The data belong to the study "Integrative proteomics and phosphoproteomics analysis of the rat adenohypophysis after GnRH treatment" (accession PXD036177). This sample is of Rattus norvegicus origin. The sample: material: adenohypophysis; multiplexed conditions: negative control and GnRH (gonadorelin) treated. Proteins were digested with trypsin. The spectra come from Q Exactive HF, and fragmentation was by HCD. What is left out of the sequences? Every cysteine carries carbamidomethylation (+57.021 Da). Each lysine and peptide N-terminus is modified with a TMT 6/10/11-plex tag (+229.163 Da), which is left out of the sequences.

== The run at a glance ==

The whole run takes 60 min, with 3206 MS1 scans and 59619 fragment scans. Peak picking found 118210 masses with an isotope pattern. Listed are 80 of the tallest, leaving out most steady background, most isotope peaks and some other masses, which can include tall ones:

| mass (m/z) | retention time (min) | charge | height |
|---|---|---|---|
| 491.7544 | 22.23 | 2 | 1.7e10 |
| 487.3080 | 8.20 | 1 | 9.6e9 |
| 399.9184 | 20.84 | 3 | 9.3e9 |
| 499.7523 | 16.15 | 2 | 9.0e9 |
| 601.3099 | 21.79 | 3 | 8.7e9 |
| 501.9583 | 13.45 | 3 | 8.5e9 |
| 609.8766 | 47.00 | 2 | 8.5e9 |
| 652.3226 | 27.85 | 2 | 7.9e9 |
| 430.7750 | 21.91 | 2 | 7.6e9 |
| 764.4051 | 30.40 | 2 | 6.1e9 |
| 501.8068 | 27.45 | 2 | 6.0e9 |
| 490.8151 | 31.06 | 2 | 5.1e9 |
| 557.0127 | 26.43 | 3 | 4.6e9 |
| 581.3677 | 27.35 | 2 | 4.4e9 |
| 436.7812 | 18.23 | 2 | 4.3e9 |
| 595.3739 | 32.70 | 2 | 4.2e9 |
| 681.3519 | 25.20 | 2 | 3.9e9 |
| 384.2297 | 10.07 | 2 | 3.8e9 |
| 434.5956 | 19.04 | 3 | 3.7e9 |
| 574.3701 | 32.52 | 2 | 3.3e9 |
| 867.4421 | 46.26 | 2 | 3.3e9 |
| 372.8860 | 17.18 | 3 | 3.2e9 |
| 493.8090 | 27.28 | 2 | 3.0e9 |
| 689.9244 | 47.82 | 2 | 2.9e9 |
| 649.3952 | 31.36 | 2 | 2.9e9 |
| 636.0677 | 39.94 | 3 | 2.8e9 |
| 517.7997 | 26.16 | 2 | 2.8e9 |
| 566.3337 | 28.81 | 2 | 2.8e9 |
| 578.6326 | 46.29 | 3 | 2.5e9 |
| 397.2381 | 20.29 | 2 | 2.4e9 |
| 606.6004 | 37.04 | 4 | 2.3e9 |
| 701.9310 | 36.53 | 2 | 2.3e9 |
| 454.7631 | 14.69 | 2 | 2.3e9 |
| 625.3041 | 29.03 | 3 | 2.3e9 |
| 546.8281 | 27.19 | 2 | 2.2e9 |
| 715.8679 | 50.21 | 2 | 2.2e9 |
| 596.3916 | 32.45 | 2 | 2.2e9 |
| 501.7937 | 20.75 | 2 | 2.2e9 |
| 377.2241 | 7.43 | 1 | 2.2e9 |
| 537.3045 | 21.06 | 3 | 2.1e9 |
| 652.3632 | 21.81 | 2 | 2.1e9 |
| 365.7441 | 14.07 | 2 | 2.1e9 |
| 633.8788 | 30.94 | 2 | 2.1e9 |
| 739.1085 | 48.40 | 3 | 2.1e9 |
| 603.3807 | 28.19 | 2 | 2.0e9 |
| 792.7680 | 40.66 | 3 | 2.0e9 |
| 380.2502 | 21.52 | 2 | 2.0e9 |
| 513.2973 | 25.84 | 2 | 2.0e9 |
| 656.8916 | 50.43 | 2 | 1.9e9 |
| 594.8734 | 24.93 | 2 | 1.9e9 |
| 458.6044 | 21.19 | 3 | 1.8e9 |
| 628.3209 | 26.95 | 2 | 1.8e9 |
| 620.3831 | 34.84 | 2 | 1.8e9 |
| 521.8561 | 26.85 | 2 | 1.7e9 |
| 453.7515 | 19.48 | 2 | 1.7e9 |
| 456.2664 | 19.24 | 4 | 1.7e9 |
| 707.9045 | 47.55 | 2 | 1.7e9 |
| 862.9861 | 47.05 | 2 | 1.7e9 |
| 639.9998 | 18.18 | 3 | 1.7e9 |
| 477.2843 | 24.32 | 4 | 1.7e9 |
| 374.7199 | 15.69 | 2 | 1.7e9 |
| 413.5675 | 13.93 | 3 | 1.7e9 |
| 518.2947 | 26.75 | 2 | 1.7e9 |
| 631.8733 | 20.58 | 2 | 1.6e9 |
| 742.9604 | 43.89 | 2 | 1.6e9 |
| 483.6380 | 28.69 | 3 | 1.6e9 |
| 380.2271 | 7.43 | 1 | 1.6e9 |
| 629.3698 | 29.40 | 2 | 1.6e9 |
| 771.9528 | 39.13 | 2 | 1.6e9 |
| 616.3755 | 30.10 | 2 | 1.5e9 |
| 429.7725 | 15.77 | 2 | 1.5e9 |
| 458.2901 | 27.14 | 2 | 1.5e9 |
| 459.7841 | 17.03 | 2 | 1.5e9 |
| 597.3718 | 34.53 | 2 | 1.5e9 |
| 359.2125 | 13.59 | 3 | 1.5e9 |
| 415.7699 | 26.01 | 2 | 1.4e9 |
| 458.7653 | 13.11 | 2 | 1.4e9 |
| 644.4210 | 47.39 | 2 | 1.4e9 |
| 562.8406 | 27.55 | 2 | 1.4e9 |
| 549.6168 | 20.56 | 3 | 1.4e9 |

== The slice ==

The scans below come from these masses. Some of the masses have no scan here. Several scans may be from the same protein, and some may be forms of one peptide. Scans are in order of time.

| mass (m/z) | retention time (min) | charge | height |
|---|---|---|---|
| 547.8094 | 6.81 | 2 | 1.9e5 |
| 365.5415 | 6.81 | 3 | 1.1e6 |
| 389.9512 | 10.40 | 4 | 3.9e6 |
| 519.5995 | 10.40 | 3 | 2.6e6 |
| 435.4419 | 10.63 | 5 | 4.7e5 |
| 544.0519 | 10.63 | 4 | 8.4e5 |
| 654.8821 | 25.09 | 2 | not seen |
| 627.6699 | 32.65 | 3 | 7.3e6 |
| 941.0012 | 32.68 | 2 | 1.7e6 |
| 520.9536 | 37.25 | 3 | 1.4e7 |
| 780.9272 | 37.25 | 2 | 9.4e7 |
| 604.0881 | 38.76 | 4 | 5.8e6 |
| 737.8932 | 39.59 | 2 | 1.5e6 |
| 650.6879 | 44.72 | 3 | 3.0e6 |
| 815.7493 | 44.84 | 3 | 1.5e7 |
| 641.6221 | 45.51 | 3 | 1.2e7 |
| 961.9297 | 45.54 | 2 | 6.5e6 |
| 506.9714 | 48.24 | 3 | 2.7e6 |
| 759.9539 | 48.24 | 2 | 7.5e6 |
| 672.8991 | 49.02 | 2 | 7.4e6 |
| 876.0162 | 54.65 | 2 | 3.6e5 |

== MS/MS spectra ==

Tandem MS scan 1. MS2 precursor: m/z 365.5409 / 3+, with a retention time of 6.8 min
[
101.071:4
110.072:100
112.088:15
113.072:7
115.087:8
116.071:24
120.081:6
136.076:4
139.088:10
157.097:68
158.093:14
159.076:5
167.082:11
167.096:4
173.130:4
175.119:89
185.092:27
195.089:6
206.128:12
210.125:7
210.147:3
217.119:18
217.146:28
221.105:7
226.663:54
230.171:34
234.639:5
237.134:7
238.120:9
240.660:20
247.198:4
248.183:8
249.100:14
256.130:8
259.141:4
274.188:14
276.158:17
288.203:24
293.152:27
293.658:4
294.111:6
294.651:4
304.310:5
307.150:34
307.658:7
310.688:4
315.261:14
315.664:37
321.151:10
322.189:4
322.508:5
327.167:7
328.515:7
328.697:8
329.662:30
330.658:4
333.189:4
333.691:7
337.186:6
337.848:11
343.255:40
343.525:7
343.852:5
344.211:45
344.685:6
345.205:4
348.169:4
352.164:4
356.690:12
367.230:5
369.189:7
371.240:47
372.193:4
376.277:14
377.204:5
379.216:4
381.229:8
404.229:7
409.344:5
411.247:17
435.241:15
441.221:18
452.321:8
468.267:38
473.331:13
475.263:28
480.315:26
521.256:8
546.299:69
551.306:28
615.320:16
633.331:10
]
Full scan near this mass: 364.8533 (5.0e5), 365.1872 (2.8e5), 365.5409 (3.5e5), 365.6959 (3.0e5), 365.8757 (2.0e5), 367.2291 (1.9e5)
Ions assigned: 175.119 (y1+ +R), 274.188 (y2+ +V), 411.247 (y3+ +H), 206.128 (y3++), 468.267 (y4+ +G), 234.639 (y4++), 343.255 (b1+ +L), 480.315 (b2+ +H), 240.660 (b2++), 158.093 (y1-NH3+), 551.306 (y5-CH4SO+), 315.261 (a1+), 452.321 (a2+), 344.211 (p-CH4SO+++), 110.072 (Imm-H), 112.088 (Imm-R-NH3), 230.171 (tag ion)
Peptide matches:
* LHM[Oxidation]GHVR - confident

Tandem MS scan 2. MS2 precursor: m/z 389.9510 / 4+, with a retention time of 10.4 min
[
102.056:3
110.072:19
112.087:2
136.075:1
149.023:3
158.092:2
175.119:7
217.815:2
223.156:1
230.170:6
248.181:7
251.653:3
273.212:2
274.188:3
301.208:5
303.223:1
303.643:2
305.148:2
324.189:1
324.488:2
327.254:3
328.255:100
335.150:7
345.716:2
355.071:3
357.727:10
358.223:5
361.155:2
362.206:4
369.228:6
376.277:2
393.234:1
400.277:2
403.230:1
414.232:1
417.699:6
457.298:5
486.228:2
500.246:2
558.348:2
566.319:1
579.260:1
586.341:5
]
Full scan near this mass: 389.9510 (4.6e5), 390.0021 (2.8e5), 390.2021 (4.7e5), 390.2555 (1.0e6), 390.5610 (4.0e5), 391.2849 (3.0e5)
Ions assigned: 175.119 (y1+ +R), 335.150 (y2+ +C), 303.643 (y4++ +RD), 361.155 (y5++ +D), 417.699 (y6++ +I), 486.228 (y7++ +H), 324.488 (y7+++), 579.260 (y9++ +GE), 301.208 (b1+ +A), 400.277 (b2+ +V), 457.298 (b3+ +G), 586.341 (b4+ +E), 362.206 (b5++ +H), 158.092 (y1-NH3+), 273.212 (a1+), 558.348 (a4+), 500.246 (int. IDRD), 102.056 (Imm-E), 110.072 (Imm-H), 112.087 (Imm-R-NH3), 230.170 (tag ion)
Peptide matches:
* AVGEHIDRDCR - confident

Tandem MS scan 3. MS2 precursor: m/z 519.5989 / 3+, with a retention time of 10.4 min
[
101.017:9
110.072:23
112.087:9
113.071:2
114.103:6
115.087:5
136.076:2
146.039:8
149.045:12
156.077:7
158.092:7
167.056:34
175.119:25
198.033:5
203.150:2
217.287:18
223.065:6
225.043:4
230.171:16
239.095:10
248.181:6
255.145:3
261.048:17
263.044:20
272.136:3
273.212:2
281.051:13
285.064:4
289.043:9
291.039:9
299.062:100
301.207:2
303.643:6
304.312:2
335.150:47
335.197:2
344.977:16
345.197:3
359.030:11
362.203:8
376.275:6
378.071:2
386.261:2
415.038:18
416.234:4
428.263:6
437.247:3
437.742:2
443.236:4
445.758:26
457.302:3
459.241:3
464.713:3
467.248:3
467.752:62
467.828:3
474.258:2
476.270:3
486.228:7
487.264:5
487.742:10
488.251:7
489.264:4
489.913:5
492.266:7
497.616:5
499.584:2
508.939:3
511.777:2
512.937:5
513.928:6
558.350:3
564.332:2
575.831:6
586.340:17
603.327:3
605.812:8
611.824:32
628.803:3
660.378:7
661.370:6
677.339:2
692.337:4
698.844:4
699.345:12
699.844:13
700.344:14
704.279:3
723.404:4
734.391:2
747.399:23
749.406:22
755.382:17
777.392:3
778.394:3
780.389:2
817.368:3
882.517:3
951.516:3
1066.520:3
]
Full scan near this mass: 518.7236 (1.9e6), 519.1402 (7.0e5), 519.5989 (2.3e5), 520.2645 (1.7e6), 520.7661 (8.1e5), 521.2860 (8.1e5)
Same neutral mass as scan 2, in a different charge state and at about the same time. Shared peaks include scan 2's b1+, b3+, b4+, b5++, y1+, y2+, y4++ and y7++.
Ions assigned: 175.119 (y1+ +R), 335.150 (y2+ +C), 303.643 (y4++ +RD), 486.228 (y7++ +HID), 628.803 (y10++ +VGE), 301.207 (b1+ +A), 457.302 (b3+ +VG), 586.340 (b4+ +E), 723.404 (b5+ +H), 362.203 (b5++), 951.516 (b7+ +ID), 611.824 (b9++ +RD), 158.092 (y1-NH3+), 704.279 (y5-NH3+), 817.368 (y6-NH3+), 467.248 (b7-H2O++), 273.212 (a1+), 558.350 (a4+), 513.928 (p-NH3+++), 110.072 (Imm-H), 112.087 (Imm-R-NH3), 230.171 (tag ion)
Peptide matches:
* AVGEHIDRDCR - confident

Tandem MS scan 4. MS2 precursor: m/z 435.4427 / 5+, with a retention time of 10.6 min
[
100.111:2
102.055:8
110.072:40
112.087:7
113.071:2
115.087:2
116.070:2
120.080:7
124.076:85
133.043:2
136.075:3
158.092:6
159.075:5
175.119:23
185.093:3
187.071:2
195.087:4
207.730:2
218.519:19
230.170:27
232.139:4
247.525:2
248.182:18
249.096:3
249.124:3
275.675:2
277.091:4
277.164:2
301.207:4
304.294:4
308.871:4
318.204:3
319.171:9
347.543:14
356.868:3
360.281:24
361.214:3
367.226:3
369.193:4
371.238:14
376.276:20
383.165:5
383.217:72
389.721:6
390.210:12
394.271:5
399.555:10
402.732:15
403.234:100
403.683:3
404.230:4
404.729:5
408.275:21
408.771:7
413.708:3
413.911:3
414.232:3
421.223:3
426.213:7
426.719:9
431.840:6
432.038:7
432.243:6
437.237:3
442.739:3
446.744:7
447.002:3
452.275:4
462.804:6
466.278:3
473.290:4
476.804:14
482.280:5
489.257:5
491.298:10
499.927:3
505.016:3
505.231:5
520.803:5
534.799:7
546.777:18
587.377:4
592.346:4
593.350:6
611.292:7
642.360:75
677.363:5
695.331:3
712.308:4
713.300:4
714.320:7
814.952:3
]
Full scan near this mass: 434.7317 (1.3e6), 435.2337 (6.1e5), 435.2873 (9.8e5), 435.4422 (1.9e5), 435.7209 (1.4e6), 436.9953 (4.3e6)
Ions assigned: 175.119 (y1+ +R), 232.139 (y2+ +G), 319.171 (y3+ +S), 390.210 (y4+ +A), 505.231 (y5+ +D), 489.257 (y7++ +KD), 546.777 (y8++ +D), 611.292 (y9++ +E), 408.275 (b3++ +VKE), 476.804 (b4++ +H), 318.204 (b4+++), 361.214 (b5+++ +E), 399.555 (b6+++ +D), 158.092 (y1-NH3+), 431.840 (p-H2O^5), 432.038 (p-NH3^5), 102.055 (Imm-E), 110.072 (Imm-H), 112.087 (Imm-R-NH3), 230.170 (tag ion)
Peptide matches:
* VKEHEDKDDASGR - confident

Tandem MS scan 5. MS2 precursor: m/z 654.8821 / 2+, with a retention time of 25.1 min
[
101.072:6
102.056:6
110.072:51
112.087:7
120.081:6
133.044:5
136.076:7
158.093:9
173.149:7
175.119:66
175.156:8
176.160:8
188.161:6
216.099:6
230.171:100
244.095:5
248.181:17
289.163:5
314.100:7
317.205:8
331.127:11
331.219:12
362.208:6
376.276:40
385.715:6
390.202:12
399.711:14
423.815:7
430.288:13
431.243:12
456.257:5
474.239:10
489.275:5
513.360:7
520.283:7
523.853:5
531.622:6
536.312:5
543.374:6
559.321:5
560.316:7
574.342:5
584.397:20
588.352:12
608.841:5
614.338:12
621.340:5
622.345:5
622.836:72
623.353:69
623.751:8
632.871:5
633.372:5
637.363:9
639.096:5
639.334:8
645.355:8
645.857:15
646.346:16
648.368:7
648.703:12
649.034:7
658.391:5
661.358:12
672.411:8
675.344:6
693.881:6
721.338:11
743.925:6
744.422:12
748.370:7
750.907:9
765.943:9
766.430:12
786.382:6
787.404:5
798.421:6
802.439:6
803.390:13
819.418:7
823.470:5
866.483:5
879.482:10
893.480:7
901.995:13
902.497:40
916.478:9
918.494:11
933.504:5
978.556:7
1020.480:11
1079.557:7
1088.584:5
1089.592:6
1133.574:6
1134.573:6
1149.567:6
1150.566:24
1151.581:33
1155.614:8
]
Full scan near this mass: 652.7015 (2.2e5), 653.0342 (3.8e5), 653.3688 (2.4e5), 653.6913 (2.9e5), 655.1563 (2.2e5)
Ions assigned: 376.276 (y1+ +K), 536.312 (y2+ +C), 637.363 (y3+ +T), 879.482 (y5+ +IE), 978.556 (y6+ +V), 331.219 (b1+ +T), 430.288 (b2+ +V), 543.374 (b3+ +I), 672.411 (b4+ +E), 933.504 (b6+ +TC), 431.243 (y5-H2O++), 102.056 (Imm-E), 133.044 (Imm-C(cam)), 230.171 (tag ion)
Peptide matches:
* TVIETCK - fairly confident

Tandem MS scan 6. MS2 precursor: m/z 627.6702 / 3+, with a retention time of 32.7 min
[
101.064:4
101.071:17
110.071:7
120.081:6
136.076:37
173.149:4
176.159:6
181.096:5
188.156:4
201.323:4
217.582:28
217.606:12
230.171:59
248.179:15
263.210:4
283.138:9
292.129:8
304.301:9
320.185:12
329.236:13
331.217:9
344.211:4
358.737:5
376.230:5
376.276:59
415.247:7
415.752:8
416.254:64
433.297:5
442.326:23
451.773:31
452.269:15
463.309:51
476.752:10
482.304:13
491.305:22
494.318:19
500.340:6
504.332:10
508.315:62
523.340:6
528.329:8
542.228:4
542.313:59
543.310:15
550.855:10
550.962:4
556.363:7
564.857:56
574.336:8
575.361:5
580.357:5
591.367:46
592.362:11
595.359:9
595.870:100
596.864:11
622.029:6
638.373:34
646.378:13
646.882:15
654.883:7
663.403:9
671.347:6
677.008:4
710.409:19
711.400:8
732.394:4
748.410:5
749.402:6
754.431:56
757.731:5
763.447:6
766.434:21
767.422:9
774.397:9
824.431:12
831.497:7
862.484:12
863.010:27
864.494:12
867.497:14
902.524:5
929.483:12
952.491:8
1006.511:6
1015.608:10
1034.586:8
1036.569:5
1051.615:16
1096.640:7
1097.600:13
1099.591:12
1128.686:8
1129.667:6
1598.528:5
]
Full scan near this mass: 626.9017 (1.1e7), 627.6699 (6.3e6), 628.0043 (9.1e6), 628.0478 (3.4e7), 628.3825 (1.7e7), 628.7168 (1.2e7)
Ions assigned: 376.276 (y1+ +K), 491.305 (y2+ +D), 638.373 (y3+ +F), 766.434 (y4+ +Q), 929.483 (y5+ +Y), 331.217 (b1+ +T), 542.313 (b3+ +PN), 710.409 (b5+ +PA), 824.431 (b6+ +N), 952.491 (b7+ +Q), 748.410 (y4-H2O+), 749.402 (y4-NH3+), 283.138 (int. NPA), 101.071 (Imm-Q), 120.081 (Imm-F), 136.076 (Imm-Y), 230.171 (tag ion)
Peptide matches:
* TPNPANQYQFDK - confident

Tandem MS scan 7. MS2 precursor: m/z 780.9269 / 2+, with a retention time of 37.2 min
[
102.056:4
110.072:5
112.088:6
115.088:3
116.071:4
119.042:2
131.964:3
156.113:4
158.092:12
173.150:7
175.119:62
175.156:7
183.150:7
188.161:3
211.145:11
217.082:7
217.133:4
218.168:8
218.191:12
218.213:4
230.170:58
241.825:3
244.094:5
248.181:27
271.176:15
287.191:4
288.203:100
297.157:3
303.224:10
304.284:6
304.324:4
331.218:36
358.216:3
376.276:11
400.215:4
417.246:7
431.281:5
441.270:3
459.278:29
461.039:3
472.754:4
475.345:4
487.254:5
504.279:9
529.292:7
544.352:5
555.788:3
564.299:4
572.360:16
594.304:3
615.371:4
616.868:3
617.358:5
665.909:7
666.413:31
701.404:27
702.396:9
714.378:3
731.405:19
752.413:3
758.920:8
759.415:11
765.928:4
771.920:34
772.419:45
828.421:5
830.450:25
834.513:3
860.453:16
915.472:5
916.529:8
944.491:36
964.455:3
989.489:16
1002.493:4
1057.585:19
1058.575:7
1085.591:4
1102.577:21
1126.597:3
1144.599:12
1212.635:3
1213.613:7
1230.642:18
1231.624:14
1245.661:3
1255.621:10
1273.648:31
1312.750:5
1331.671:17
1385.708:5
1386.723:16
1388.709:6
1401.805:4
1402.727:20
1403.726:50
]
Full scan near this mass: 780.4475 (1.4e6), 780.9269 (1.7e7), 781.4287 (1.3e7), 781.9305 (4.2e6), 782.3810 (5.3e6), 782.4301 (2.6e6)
Ions assigned: 175.119 (y1+ +R), 288.203 (y2+ +L), 417.246 (y3+ +E), 504.279 (y4+ +S), 617.358 (y5+ +I), 731.405 (y6+ +N), 860.453 (y7+ +E), 989.489 (y8+ +E), 1102.577 (y9+ +L), 1230.642 (y10+ +Q), 331.218 (b1+ +T), 459.278 (b2+ +Q), 572.360 (b3+ +L), 701.404 (b4+ +E), 830.450 (b5+ +E), 944.491 (b6+ +N), 1057.585 (b7+ +I), 1144.599 (b8+ +S), 1273.648 (b9+ +E), 1386.723 (b10+ +L), 158.092 (y1-NH3+), 271.176 (y2-NH3+), 400.215 (y3-NH3+), 487.254 (y4-NH3+), 714.378 (y6-NH3+), 1212.635 (y10-H2O+), 1213.613 (y10-NH3+), 441.270 (b2-H2O+), 1126.597 (b8-H2O+), 303.224 (a1+), 431.281 (a2+), 1245.661 (a9+), 771.920 (p-H2O++), 772.419 (p-NH3++), 217.082 (int. SE), 244.094 (int. EN), 102.056 (Imm-E), 112.088 (Imm-R-NH3), 230.170 (tag ion)
Peptide matches:
* TQLEENISELR - confident

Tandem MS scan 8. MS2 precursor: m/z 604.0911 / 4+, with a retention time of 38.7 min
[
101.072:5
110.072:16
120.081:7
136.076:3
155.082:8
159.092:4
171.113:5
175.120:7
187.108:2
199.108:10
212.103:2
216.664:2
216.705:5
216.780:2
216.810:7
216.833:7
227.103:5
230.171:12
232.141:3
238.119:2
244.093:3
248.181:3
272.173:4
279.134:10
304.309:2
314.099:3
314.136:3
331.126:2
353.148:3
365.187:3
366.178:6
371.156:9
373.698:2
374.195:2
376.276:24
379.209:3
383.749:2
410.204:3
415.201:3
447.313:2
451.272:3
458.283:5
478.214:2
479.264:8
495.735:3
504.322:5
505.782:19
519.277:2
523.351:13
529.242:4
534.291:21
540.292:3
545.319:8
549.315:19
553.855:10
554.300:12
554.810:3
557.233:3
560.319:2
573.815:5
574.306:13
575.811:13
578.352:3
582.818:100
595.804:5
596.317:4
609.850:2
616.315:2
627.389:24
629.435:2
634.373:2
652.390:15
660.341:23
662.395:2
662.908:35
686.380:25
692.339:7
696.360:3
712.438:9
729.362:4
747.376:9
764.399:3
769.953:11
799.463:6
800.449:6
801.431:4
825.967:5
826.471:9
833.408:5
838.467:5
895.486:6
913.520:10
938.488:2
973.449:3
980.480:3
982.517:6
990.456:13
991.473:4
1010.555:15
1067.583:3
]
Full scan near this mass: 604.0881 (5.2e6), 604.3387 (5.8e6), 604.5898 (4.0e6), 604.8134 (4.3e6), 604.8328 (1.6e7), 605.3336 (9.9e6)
Ions assigned: 175.120 (y1+ +R), 272.173 (y2+ +P), 629.435 (y3+ +K), 383.749 (y4++ +H), 504.322 (y6++ +QL), 553.855 (y7++ +V), 627.389 (y8++ +F), 662.908 (y9++ +A), 712.438 (y10++ +V), 769.953 (y11++ +D), 458.283 (b2+ +DL), 545.319 (b3+ +S), 660.341 (b4+ +D), 747.376 (b5+ +S), 990.456 (b7+ +QD), 729.362 (b5-H2O+), 331.126 (int. DSQ), 379.209 (int. QLH), 101.072 (Imm-Q), 110.072 (Imm-H), 120.081 (Imm-F), 230.171 (tag ion)
Peptide matches:
* DLSDSQDVAFVQLHKPR - fairly confident

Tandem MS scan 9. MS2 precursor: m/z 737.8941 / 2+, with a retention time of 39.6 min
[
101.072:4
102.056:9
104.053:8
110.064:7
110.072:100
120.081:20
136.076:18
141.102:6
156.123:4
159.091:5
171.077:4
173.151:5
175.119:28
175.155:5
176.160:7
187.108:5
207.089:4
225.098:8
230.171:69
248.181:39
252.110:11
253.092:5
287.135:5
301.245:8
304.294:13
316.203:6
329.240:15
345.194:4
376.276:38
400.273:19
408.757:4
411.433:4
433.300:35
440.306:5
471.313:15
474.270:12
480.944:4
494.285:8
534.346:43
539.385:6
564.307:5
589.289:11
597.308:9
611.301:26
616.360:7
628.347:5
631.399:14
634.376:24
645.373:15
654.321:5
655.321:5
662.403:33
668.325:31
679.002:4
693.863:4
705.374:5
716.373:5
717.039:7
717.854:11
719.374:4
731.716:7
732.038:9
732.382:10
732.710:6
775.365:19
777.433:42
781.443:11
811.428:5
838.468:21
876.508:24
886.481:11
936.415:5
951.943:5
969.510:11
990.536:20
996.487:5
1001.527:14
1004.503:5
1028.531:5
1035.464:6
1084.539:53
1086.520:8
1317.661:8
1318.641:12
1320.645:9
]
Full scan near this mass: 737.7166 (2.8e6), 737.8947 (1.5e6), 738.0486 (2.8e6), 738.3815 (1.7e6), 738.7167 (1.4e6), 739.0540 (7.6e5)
Ions assigned: 175.119 (y1+ +R), 474.270 (y4+ +AVE), 589.289 (y5+ +D), 936.415 (y8+ +TMD), 1035.464 (y9+ +V), 440.306 (b2+ +PL), 539.385 (b3+ +V), 886.481 (b6+ +TMD), 1001.527 (b7+ +D), 287.135 (y2-NH3+), 102.056 (Imm-E), 104.053 (Imm-M), 230.171 (tag ion)
Peptide matches:
* PLVTMDDAVER - tentative

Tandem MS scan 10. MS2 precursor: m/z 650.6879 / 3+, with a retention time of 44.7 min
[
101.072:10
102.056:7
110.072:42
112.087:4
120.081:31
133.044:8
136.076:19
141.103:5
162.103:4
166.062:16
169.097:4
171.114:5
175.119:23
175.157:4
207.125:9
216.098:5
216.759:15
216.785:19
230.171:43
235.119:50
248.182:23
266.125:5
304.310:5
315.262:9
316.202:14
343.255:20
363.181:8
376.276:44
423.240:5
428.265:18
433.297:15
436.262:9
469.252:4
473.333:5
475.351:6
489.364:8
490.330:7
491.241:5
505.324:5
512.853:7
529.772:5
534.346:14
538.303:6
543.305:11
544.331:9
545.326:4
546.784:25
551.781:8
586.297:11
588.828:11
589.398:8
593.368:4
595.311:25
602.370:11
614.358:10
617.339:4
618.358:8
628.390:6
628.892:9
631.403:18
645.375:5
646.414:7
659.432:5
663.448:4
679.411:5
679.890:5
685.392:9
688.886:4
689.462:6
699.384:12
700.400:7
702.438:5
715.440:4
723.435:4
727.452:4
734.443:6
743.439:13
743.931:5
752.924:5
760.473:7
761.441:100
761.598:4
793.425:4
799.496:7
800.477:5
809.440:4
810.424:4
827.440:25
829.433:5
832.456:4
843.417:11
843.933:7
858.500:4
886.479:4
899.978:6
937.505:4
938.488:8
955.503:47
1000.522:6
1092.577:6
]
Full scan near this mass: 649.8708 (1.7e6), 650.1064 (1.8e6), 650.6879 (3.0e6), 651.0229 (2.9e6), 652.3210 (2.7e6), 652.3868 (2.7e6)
Ions assigned: 175.119 (y1+ +R), 423.240 (y3+ +TF), 586.297 (y4+ +Y), 699.384 (y5+ +I), 827.440 (y6+ +Q), 955.503 (y7+ +Q), 546.784 (y8++ +H), 595.311 (y9++ +P), 343.255 (b1+ +I), 490.330 (b2+ +F), 589.398 (b3+ +V), 646.414 (b4+ +G), 761.441 (b5+ +D), 858.500 (b6+ +P), 809.440 (y6-H2O+), 810.424 (y6-NH3+), 469.252 (y7-H2O++), 617.339 (b9-H2O++), 315.262 (a1+), 207.125 (int. PH-CO), 235.119 (int. PH), 266.125 (int. HQ), 363.181 (int. PHQ), 491.241 (int. PHQQ), 101.072 (Imm-Q), 110.072 (Imm-H), 112.087 (Imm-R-NH3), 120.081 (Imm-F), 136.076 (Imm-Y), 230.171 (tag ion)
Peptide matches:
* IFVGDPHQQIYTFR - confident

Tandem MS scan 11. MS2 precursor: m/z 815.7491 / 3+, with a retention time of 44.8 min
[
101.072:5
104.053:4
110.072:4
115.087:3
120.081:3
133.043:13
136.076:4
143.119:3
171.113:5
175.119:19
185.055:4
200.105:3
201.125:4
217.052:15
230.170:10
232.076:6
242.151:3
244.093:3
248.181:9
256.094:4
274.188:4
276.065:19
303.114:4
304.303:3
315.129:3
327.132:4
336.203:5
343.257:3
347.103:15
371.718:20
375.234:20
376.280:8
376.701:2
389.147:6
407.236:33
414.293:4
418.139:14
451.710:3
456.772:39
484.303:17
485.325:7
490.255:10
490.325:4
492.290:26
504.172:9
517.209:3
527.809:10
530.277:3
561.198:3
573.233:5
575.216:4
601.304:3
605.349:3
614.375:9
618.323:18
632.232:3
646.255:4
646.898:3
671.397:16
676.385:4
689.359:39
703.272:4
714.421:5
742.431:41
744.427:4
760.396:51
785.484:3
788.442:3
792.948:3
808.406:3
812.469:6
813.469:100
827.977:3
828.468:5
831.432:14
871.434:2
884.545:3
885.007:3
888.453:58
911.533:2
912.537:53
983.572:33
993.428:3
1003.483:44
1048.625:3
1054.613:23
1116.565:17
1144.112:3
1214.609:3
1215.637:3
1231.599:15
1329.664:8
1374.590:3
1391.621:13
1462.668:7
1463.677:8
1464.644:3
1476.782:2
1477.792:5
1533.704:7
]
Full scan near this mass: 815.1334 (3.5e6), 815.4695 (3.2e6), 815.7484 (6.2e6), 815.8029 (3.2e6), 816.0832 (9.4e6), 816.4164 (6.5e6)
Ions assigned: 175.119 (y1+ +R), 274.188 (y2+ +V), 375.234 (y3+ +T), 618.323 (y5+ +QD), 689.359 (y6+ +A), 760.396 (y7+ +A), 831.432 (y8+ +A), 888.453 (y9+ +G), 1003.483 (y10+ +D), 1116.565 (y11+ +L), 1231.599 (y12+ +D), 1391.621 (y13+ +C), 1462.668 (y14+ +A), 1533.704 (y15+ +A), 343.257 (b1+ +L), 414.293 (b2+ +A), 485.325 (b3+ +A), 614.375 (b4+ +E), 671.397 (b5+ +G), 742.431 (b6+ +A), 813.469 (b7+ +A), 912.537 (b8+ +V), 983.572 (b9+ +A), 1054.613 (b10+ +A), 1329.664 (b12+ +CD), 601.304 (y5-NH3+), 871.434 (y9-NH3+), 1374.590 (y13-NH3+), 884.545 (a8+), 143.119 (int. AV-CO), 171.113 (int. AV), 200.105 (int. AQ), 201.125 (int. TV), 232.076 (int. AC), 242.151 (int. AAV), 244.093 (int. QD), 276.065 (int. CD), 303.114 (int. AAC), 315.129 (int. AQD), 347.103 (int. ACD), 389.147 (int. CDL), 418.139 (int. AACD), 101.072 (Imm-Q), 133.043 (Imm-C(cam)), 230.170 (tag ion), 1463.677 (y14+ isotope)
Peptide matches:
* LAAEGAAVAACDLDGAAAQDTVR - confident

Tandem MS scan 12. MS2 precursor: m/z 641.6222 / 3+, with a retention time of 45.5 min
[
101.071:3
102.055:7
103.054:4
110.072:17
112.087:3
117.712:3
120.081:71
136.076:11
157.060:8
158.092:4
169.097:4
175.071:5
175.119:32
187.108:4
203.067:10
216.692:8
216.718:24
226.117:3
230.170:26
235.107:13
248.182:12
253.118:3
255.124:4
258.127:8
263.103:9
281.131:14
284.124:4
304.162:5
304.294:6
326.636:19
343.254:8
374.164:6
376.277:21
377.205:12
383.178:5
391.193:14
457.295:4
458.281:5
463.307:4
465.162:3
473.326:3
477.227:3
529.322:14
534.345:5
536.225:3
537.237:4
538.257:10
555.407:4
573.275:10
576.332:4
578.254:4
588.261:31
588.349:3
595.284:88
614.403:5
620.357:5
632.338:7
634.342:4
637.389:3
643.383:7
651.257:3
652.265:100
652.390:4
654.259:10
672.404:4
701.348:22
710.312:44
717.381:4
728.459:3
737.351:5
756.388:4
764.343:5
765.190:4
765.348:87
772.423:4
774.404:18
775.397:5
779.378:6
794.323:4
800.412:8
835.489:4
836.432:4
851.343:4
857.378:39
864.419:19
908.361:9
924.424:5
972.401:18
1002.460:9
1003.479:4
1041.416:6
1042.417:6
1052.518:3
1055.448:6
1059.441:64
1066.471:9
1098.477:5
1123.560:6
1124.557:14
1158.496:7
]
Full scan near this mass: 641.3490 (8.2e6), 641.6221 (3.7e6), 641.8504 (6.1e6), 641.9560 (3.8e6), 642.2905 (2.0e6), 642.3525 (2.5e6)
Ions assigned: 175.119 (y1+ +R), 304.162 (y2+ +E), 391.193 (y3+ +S), 538.257 (y4+ +F), 595.284 (y5+ +G), 710.312 (y6+ +D), 857.378 (y7+ +F), 972.401 (y8+ +D), 1059.441 (y9+ +S), 1158.496 (y10+ +V), 377.205 (b1+ +M[Oxidation]), 537.237 (b2+ +C), 652.265 (b3+ +D), 765.348 (b4+ +L), 864.419 (b5+ +V), 1066.471 (b7+ +SD), 158.092 (y1-NH3+), 374.164 (y3-NH3+), 578.254 (y5-NH3+), 1041.416 (y9-H2O+), 1042.417 (y9-NH3+), 588.261 (b3-CH4SO+), 701.348 (b4-CH4SO+), 800.412 (b5-CH4SO+), 737.351 (a4+), 169.097 (int. VS-H2O), 175.071 (int. SD-CO), 187.108 (int. VS), 203.067 (int. SD), 235.107 (int. FS), 263.103 (int. DF), 465.162 (int. SDFD), 102.055 (Imm-E), 112.087 (Imm-R-NH3), 120.081 (Imm-F), 230.170 (tag ion)
Peptide matches:
* M[Oxidation]CDLVSDFDGFSER - confident

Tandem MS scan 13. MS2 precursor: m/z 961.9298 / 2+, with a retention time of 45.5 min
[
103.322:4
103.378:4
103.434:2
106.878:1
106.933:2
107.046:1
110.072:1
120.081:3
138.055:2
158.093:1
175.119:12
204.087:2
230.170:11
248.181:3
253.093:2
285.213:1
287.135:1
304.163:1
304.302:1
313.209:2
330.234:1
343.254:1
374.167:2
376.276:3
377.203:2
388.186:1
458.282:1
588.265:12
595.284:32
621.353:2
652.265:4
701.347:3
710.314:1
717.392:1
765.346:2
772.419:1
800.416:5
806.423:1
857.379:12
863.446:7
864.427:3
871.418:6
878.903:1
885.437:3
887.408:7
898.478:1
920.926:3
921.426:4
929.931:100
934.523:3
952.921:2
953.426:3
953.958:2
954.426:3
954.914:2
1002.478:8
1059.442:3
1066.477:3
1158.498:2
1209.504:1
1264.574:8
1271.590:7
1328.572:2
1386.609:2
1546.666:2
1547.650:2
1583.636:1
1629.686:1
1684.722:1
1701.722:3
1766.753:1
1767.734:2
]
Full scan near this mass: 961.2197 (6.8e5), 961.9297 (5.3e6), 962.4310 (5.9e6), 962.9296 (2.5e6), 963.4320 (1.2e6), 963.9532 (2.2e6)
The same neutral mass as scan 12, in a different charge state and at about the same time. Shared peaks include that scan's b7+, y1+, y2+, y5+, y6+, y7+, y9+ and y10+.
Ions assigned: 175.119 (y1+ +R), 304.163 (y2+ +E), 595.284 (y5+ +GFS), 710.314 (y6+ +D), 857.379 (y7+ +F), 1059.442 (y9+ +SD), 1158.498 (y10+ +V), 1271.590 (y11+ +L), 1386.609 (y12+ +D), 1546.666 (y13+ +C), 377.203 (b1+ +M[Oxidation]), 652.265 (b3+ +CD), 765.346 (b4+ +L), 864.427 (b5+ +V), 1066.477 (b7+ +SD), 1328.572 (b9+ +FD), 158.093 (y1-NH3+), 287.135 (y2-NH3+), 374.167 (y3-NH3+), 588.265 (b3-CH4SO+), 701.347 (b4-CH4SO+), 800.416 (b5-CH4SO+), 1002.478 (b7-CH4SO+), 1264.574 (b9-CH4SO+), 929.931 (p-CH4SO++), 952.921 (p-H2O++), 953.426 (p-NH3++), 120.081 (Imm-F), 230.170 (tag ion)
Peptide matches:
* M[Oxidation]CDLVSDFDGFSER - confident

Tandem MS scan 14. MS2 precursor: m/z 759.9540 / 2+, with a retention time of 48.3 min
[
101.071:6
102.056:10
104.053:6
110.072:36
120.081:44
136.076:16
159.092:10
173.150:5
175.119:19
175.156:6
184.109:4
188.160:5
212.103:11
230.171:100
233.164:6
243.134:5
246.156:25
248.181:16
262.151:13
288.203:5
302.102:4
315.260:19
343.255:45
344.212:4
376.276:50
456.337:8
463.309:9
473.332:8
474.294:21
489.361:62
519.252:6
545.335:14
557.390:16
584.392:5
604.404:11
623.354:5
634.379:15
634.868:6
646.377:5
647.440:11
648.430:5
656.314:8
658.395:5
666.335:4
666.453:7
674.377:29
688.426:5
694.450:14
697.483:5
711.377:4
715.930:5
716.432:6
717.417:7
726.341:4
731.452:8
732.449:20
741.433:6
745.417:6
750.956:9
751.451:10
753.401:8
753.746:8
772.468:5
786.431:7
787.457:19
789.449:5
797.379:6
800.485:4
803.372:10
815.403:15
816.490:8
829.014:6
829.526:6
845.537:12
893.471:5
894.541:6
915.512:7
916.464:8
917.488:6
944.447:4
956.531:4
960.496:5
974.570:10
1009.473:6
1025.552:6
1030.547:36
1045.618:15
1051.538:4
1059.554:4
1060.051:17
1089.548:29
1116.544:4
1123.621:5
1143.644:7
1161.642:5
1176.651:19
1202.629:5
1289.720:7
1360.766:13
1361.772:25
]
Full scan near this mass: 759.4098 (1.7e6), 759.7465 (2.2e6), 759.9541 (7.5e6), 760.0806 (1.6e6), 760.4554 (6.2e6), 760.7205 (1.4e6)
Ions assigned: 376.276 (y1+ +K), 489.361 (y2+ +L), 732.449 (y4+ +QD), 845.537 (y5+ +I), 974.570 (y6+ +E), 1045.618 (y7+ +A), 1176.651 (y8+ +M), 343.255 (b1+ +L), 474.294 (b2+ +M), 545.335 (b3+ +A), 674.377 (b4+ +E), 787.457 (b5+ +I), 915.512 (b6+ +Q), 1030.547 (b7+ +D), 1143.644 (b8+ +L), 315.260 (a1+), 646.377 (a4+), 750.956 (p-H2O++), 751.451 (p-NH3++), 101.071 (Imm-Q), 102.056 (Imm-E), 104.053 (Imm-M), 230.171 (tag ion)
Peptide matches:
* LMAEIQDLK - confident

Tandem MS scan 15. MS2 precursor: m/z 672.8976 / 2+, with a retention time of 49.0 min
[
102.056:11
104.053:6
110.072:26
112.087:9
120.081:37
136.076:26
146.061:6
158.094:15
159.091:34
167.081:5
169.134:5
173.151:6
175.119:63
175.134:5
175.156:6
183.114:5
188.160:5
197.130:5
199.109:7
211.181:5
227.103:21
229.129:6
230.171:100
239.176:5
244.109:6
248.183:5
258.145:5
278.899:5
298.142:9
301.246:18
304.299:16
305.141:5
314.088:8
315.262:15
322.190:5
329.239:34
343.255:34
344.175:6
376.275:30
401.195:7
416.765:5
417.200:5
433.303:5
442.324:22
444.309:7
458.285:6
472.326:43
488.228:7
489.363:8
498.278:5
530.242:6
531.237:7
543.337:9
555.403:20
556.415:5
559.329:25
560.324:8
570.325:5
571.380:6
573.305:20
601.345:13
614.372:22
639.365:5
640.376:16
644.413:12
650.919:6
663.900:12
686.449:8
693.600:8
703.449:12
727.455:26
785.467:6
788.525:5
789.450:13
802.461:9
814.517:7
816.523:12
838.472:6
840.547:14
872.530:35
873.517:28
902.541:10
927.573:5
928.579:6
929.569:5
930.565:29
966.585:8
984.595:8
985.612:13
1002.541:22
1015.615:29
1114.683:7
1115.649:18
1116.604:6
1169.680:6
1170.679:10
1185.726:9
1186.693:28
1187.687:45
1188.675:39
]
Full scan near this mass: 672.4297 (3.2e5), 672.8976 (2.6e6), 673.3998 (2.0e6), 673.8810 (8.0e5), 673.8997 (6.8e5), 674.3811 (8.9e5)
Ions assigned: 175.119 (y1+ +R), 802.461 (y7+), 1002.541 (y9+ +EA), 343.255 (b1+ +L), 543.337 (b3+ +EA), 614.372 (b4+ +A), 727.455 (b5+ +I), 840.547 (b6+ +L), 927.573 (b7+ +S), 984.595 (b8+ +G), 1170.679 (b9+ +W), 158.094 (y1-NH3+), 344.175 (y2-NH3+), 401.195 (y3-NH3+), 488.228 (y4-NH3+), 966.585 (b8-H2O+), 315.262 (a1+), 444.309 (a2+), 663.900 (p-H2O++), 258.145 (int. LSG), 102.056 (Imm-E), 112.087 (Imm-R-NH3), 159.091 (Imm-W), 230.171 (tag ion), 928.579 (b7+ isotope)
Peptide matches:
* LEAAILSGWR - confident
Likely also present: VLITTDLLAR [z=2] - 442.324 (b2+), 472.326 (y4+), 789.450 (y7+), 872.530 (b6+), 985.612 (b7+), 1015.615 (y9+)

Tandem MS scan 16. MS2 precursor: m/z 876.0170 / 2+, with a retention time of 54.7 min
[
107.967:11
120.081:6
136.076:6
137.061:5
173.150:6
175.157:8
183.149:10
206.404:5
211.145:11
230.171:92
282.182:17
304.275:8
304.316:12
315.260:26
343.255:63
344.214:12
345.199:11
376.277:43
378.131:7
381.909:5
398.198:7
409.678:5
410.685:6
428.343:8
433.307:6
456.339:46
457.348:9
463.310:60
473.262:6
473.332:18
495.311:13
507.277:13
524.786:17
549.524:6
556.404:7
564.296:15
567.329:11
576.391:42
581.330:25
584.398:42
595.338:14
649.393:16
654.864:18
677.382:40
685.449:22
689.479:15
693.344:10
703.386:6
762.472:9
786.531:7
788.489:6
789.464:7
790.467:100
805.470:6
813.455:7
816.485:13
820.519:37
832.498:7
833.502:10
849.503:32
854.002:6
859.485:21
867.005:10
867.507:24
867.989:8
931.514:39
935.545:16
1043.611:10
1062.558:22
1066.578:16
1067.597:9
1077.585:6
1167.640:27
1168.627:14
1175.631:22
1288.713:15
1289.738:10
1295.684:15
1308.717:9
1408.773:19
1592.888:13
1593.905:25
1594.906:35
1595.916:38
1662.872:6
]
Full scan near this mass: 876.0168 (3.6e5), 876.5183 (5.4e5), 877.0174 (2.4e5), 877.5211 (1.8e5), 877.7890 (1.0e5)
Ions assigned: 376.277 (y1+ +K), 463.310 (y2+ +S), 576.391 (y3+ +I), 689.479 (y4+ +I), 820.519 (y5+ +M), 935.545 (y6+ +D), 1066.578 (y7+ +M), 1167.640 (y8+ +T), 1295.684 (y9+ +Q), 1408.773 (y10+ +L), 343.255 (b1+ +L), 456.339 (b2+ +L), 584.398 (b3+ +Q), 685.449 (b4+ +T), 816.485 (b5+ +M), 931.514 (b6+ +D), 1062.558 (b7+ +M), 1175.631 (b8+ +I), 1288.713 (b9+ +I), 524.786 (y7-H2O++), 315.260 (a1+), 428.343 (a2+), 556.404 (a3+), 788.489 (a5+), 867.005 (p-H2O++), 867.507 (p-NH3++), 230.171 (tag ion)
Peptide matches:
* LLQTMDMIISK - confident

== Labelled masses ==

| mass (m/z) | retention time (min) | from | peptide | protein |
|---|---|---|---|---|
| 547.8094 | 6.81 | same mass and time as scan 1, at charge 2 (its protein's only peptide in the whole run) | LHM[Oxidation]GHVR | Lars2 (rests on one peptide) |
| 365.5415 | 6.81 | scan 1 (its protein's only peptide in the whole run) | LHM[Oxidation]GHVR | Lars2 (rests on one peptide) |
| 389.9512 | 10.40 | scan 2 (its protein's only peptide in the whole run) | AVGEHIDRDCR | Zfand2b (rests on one peptide) |
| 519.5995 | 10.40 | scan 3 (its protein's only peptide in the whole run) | AVGEHIDRDCR | Zfand2b (rests on one peptide) |
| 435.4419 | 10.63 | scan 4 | VKEHEDKDDASGR | Camsap1 |
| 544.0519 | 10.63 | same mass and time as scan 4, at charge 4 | VKEHEDKDDASGR | Camsap1 |
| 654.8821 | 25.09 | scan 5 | TVIETCK | Nsdhl |
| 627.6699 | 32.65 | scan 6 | TPNPANQYQFDK | Thoc5 |
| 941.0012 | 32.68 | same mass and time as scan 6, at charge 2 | TPNPANQYQFDK | Thoc5 |
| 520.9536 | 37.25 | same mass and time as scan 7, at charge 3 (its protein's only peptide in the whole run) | TQLEENISELR | Apoo (rests on one peptide) |
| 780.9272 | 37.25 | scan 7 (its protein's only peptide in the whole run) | TQLEENISELR | Apoo (rests on one peptide) |
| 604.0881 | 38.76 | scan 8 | DLSDSQDVAFVQLHKPR | Camsap1 |
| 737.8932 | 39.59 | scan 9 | PLVTMDDAVER (uncertain) | Nsdhl, if the peptide is right |
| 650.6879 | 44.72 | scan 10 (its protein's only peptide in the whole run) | IFVGDPHQQIYTFR | Fbh1 (rests on one peptide) |
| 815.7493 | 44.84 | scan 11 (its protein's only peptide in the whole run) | LAAEGAAVAACDLDGAAAQDTVR | Hsd17b8 (rests on one peptide) |
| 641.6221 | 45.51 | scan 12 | M[Oxidation]CDLVSDFDGFSER | Adss2 |
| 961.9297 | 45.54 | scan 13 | M[Oxidation]CDLVSDFDGFSER | Adss2 |
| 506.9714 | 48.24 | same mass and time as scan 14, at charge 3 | LMAEIQDLK | Thoc5 |
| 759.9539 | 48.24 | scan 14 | LMAEIQDLK | Thoc5 |
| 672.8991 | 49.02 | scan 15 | LEAAILSGWR | Fbxo4 |
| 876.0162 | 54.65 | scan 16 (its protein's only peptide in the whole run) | LLQTMDMIISK | Gpr89b (rests on one peptide) |

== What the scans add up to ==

- Scans 4 and 8: 2 peptides of Calmodulin-regulated spectrin-associated protein 1 (Camsap1, D3Z8E6). These scans cover residues 796-808 and 983-999 of its 1604 residues.
- Scans 6 and 14: 2 peptides of THO complex subunit 5 homolog (Thoc5, Q68FX7). These scans cover residues 65-73 and 412-423 of its 682 residues.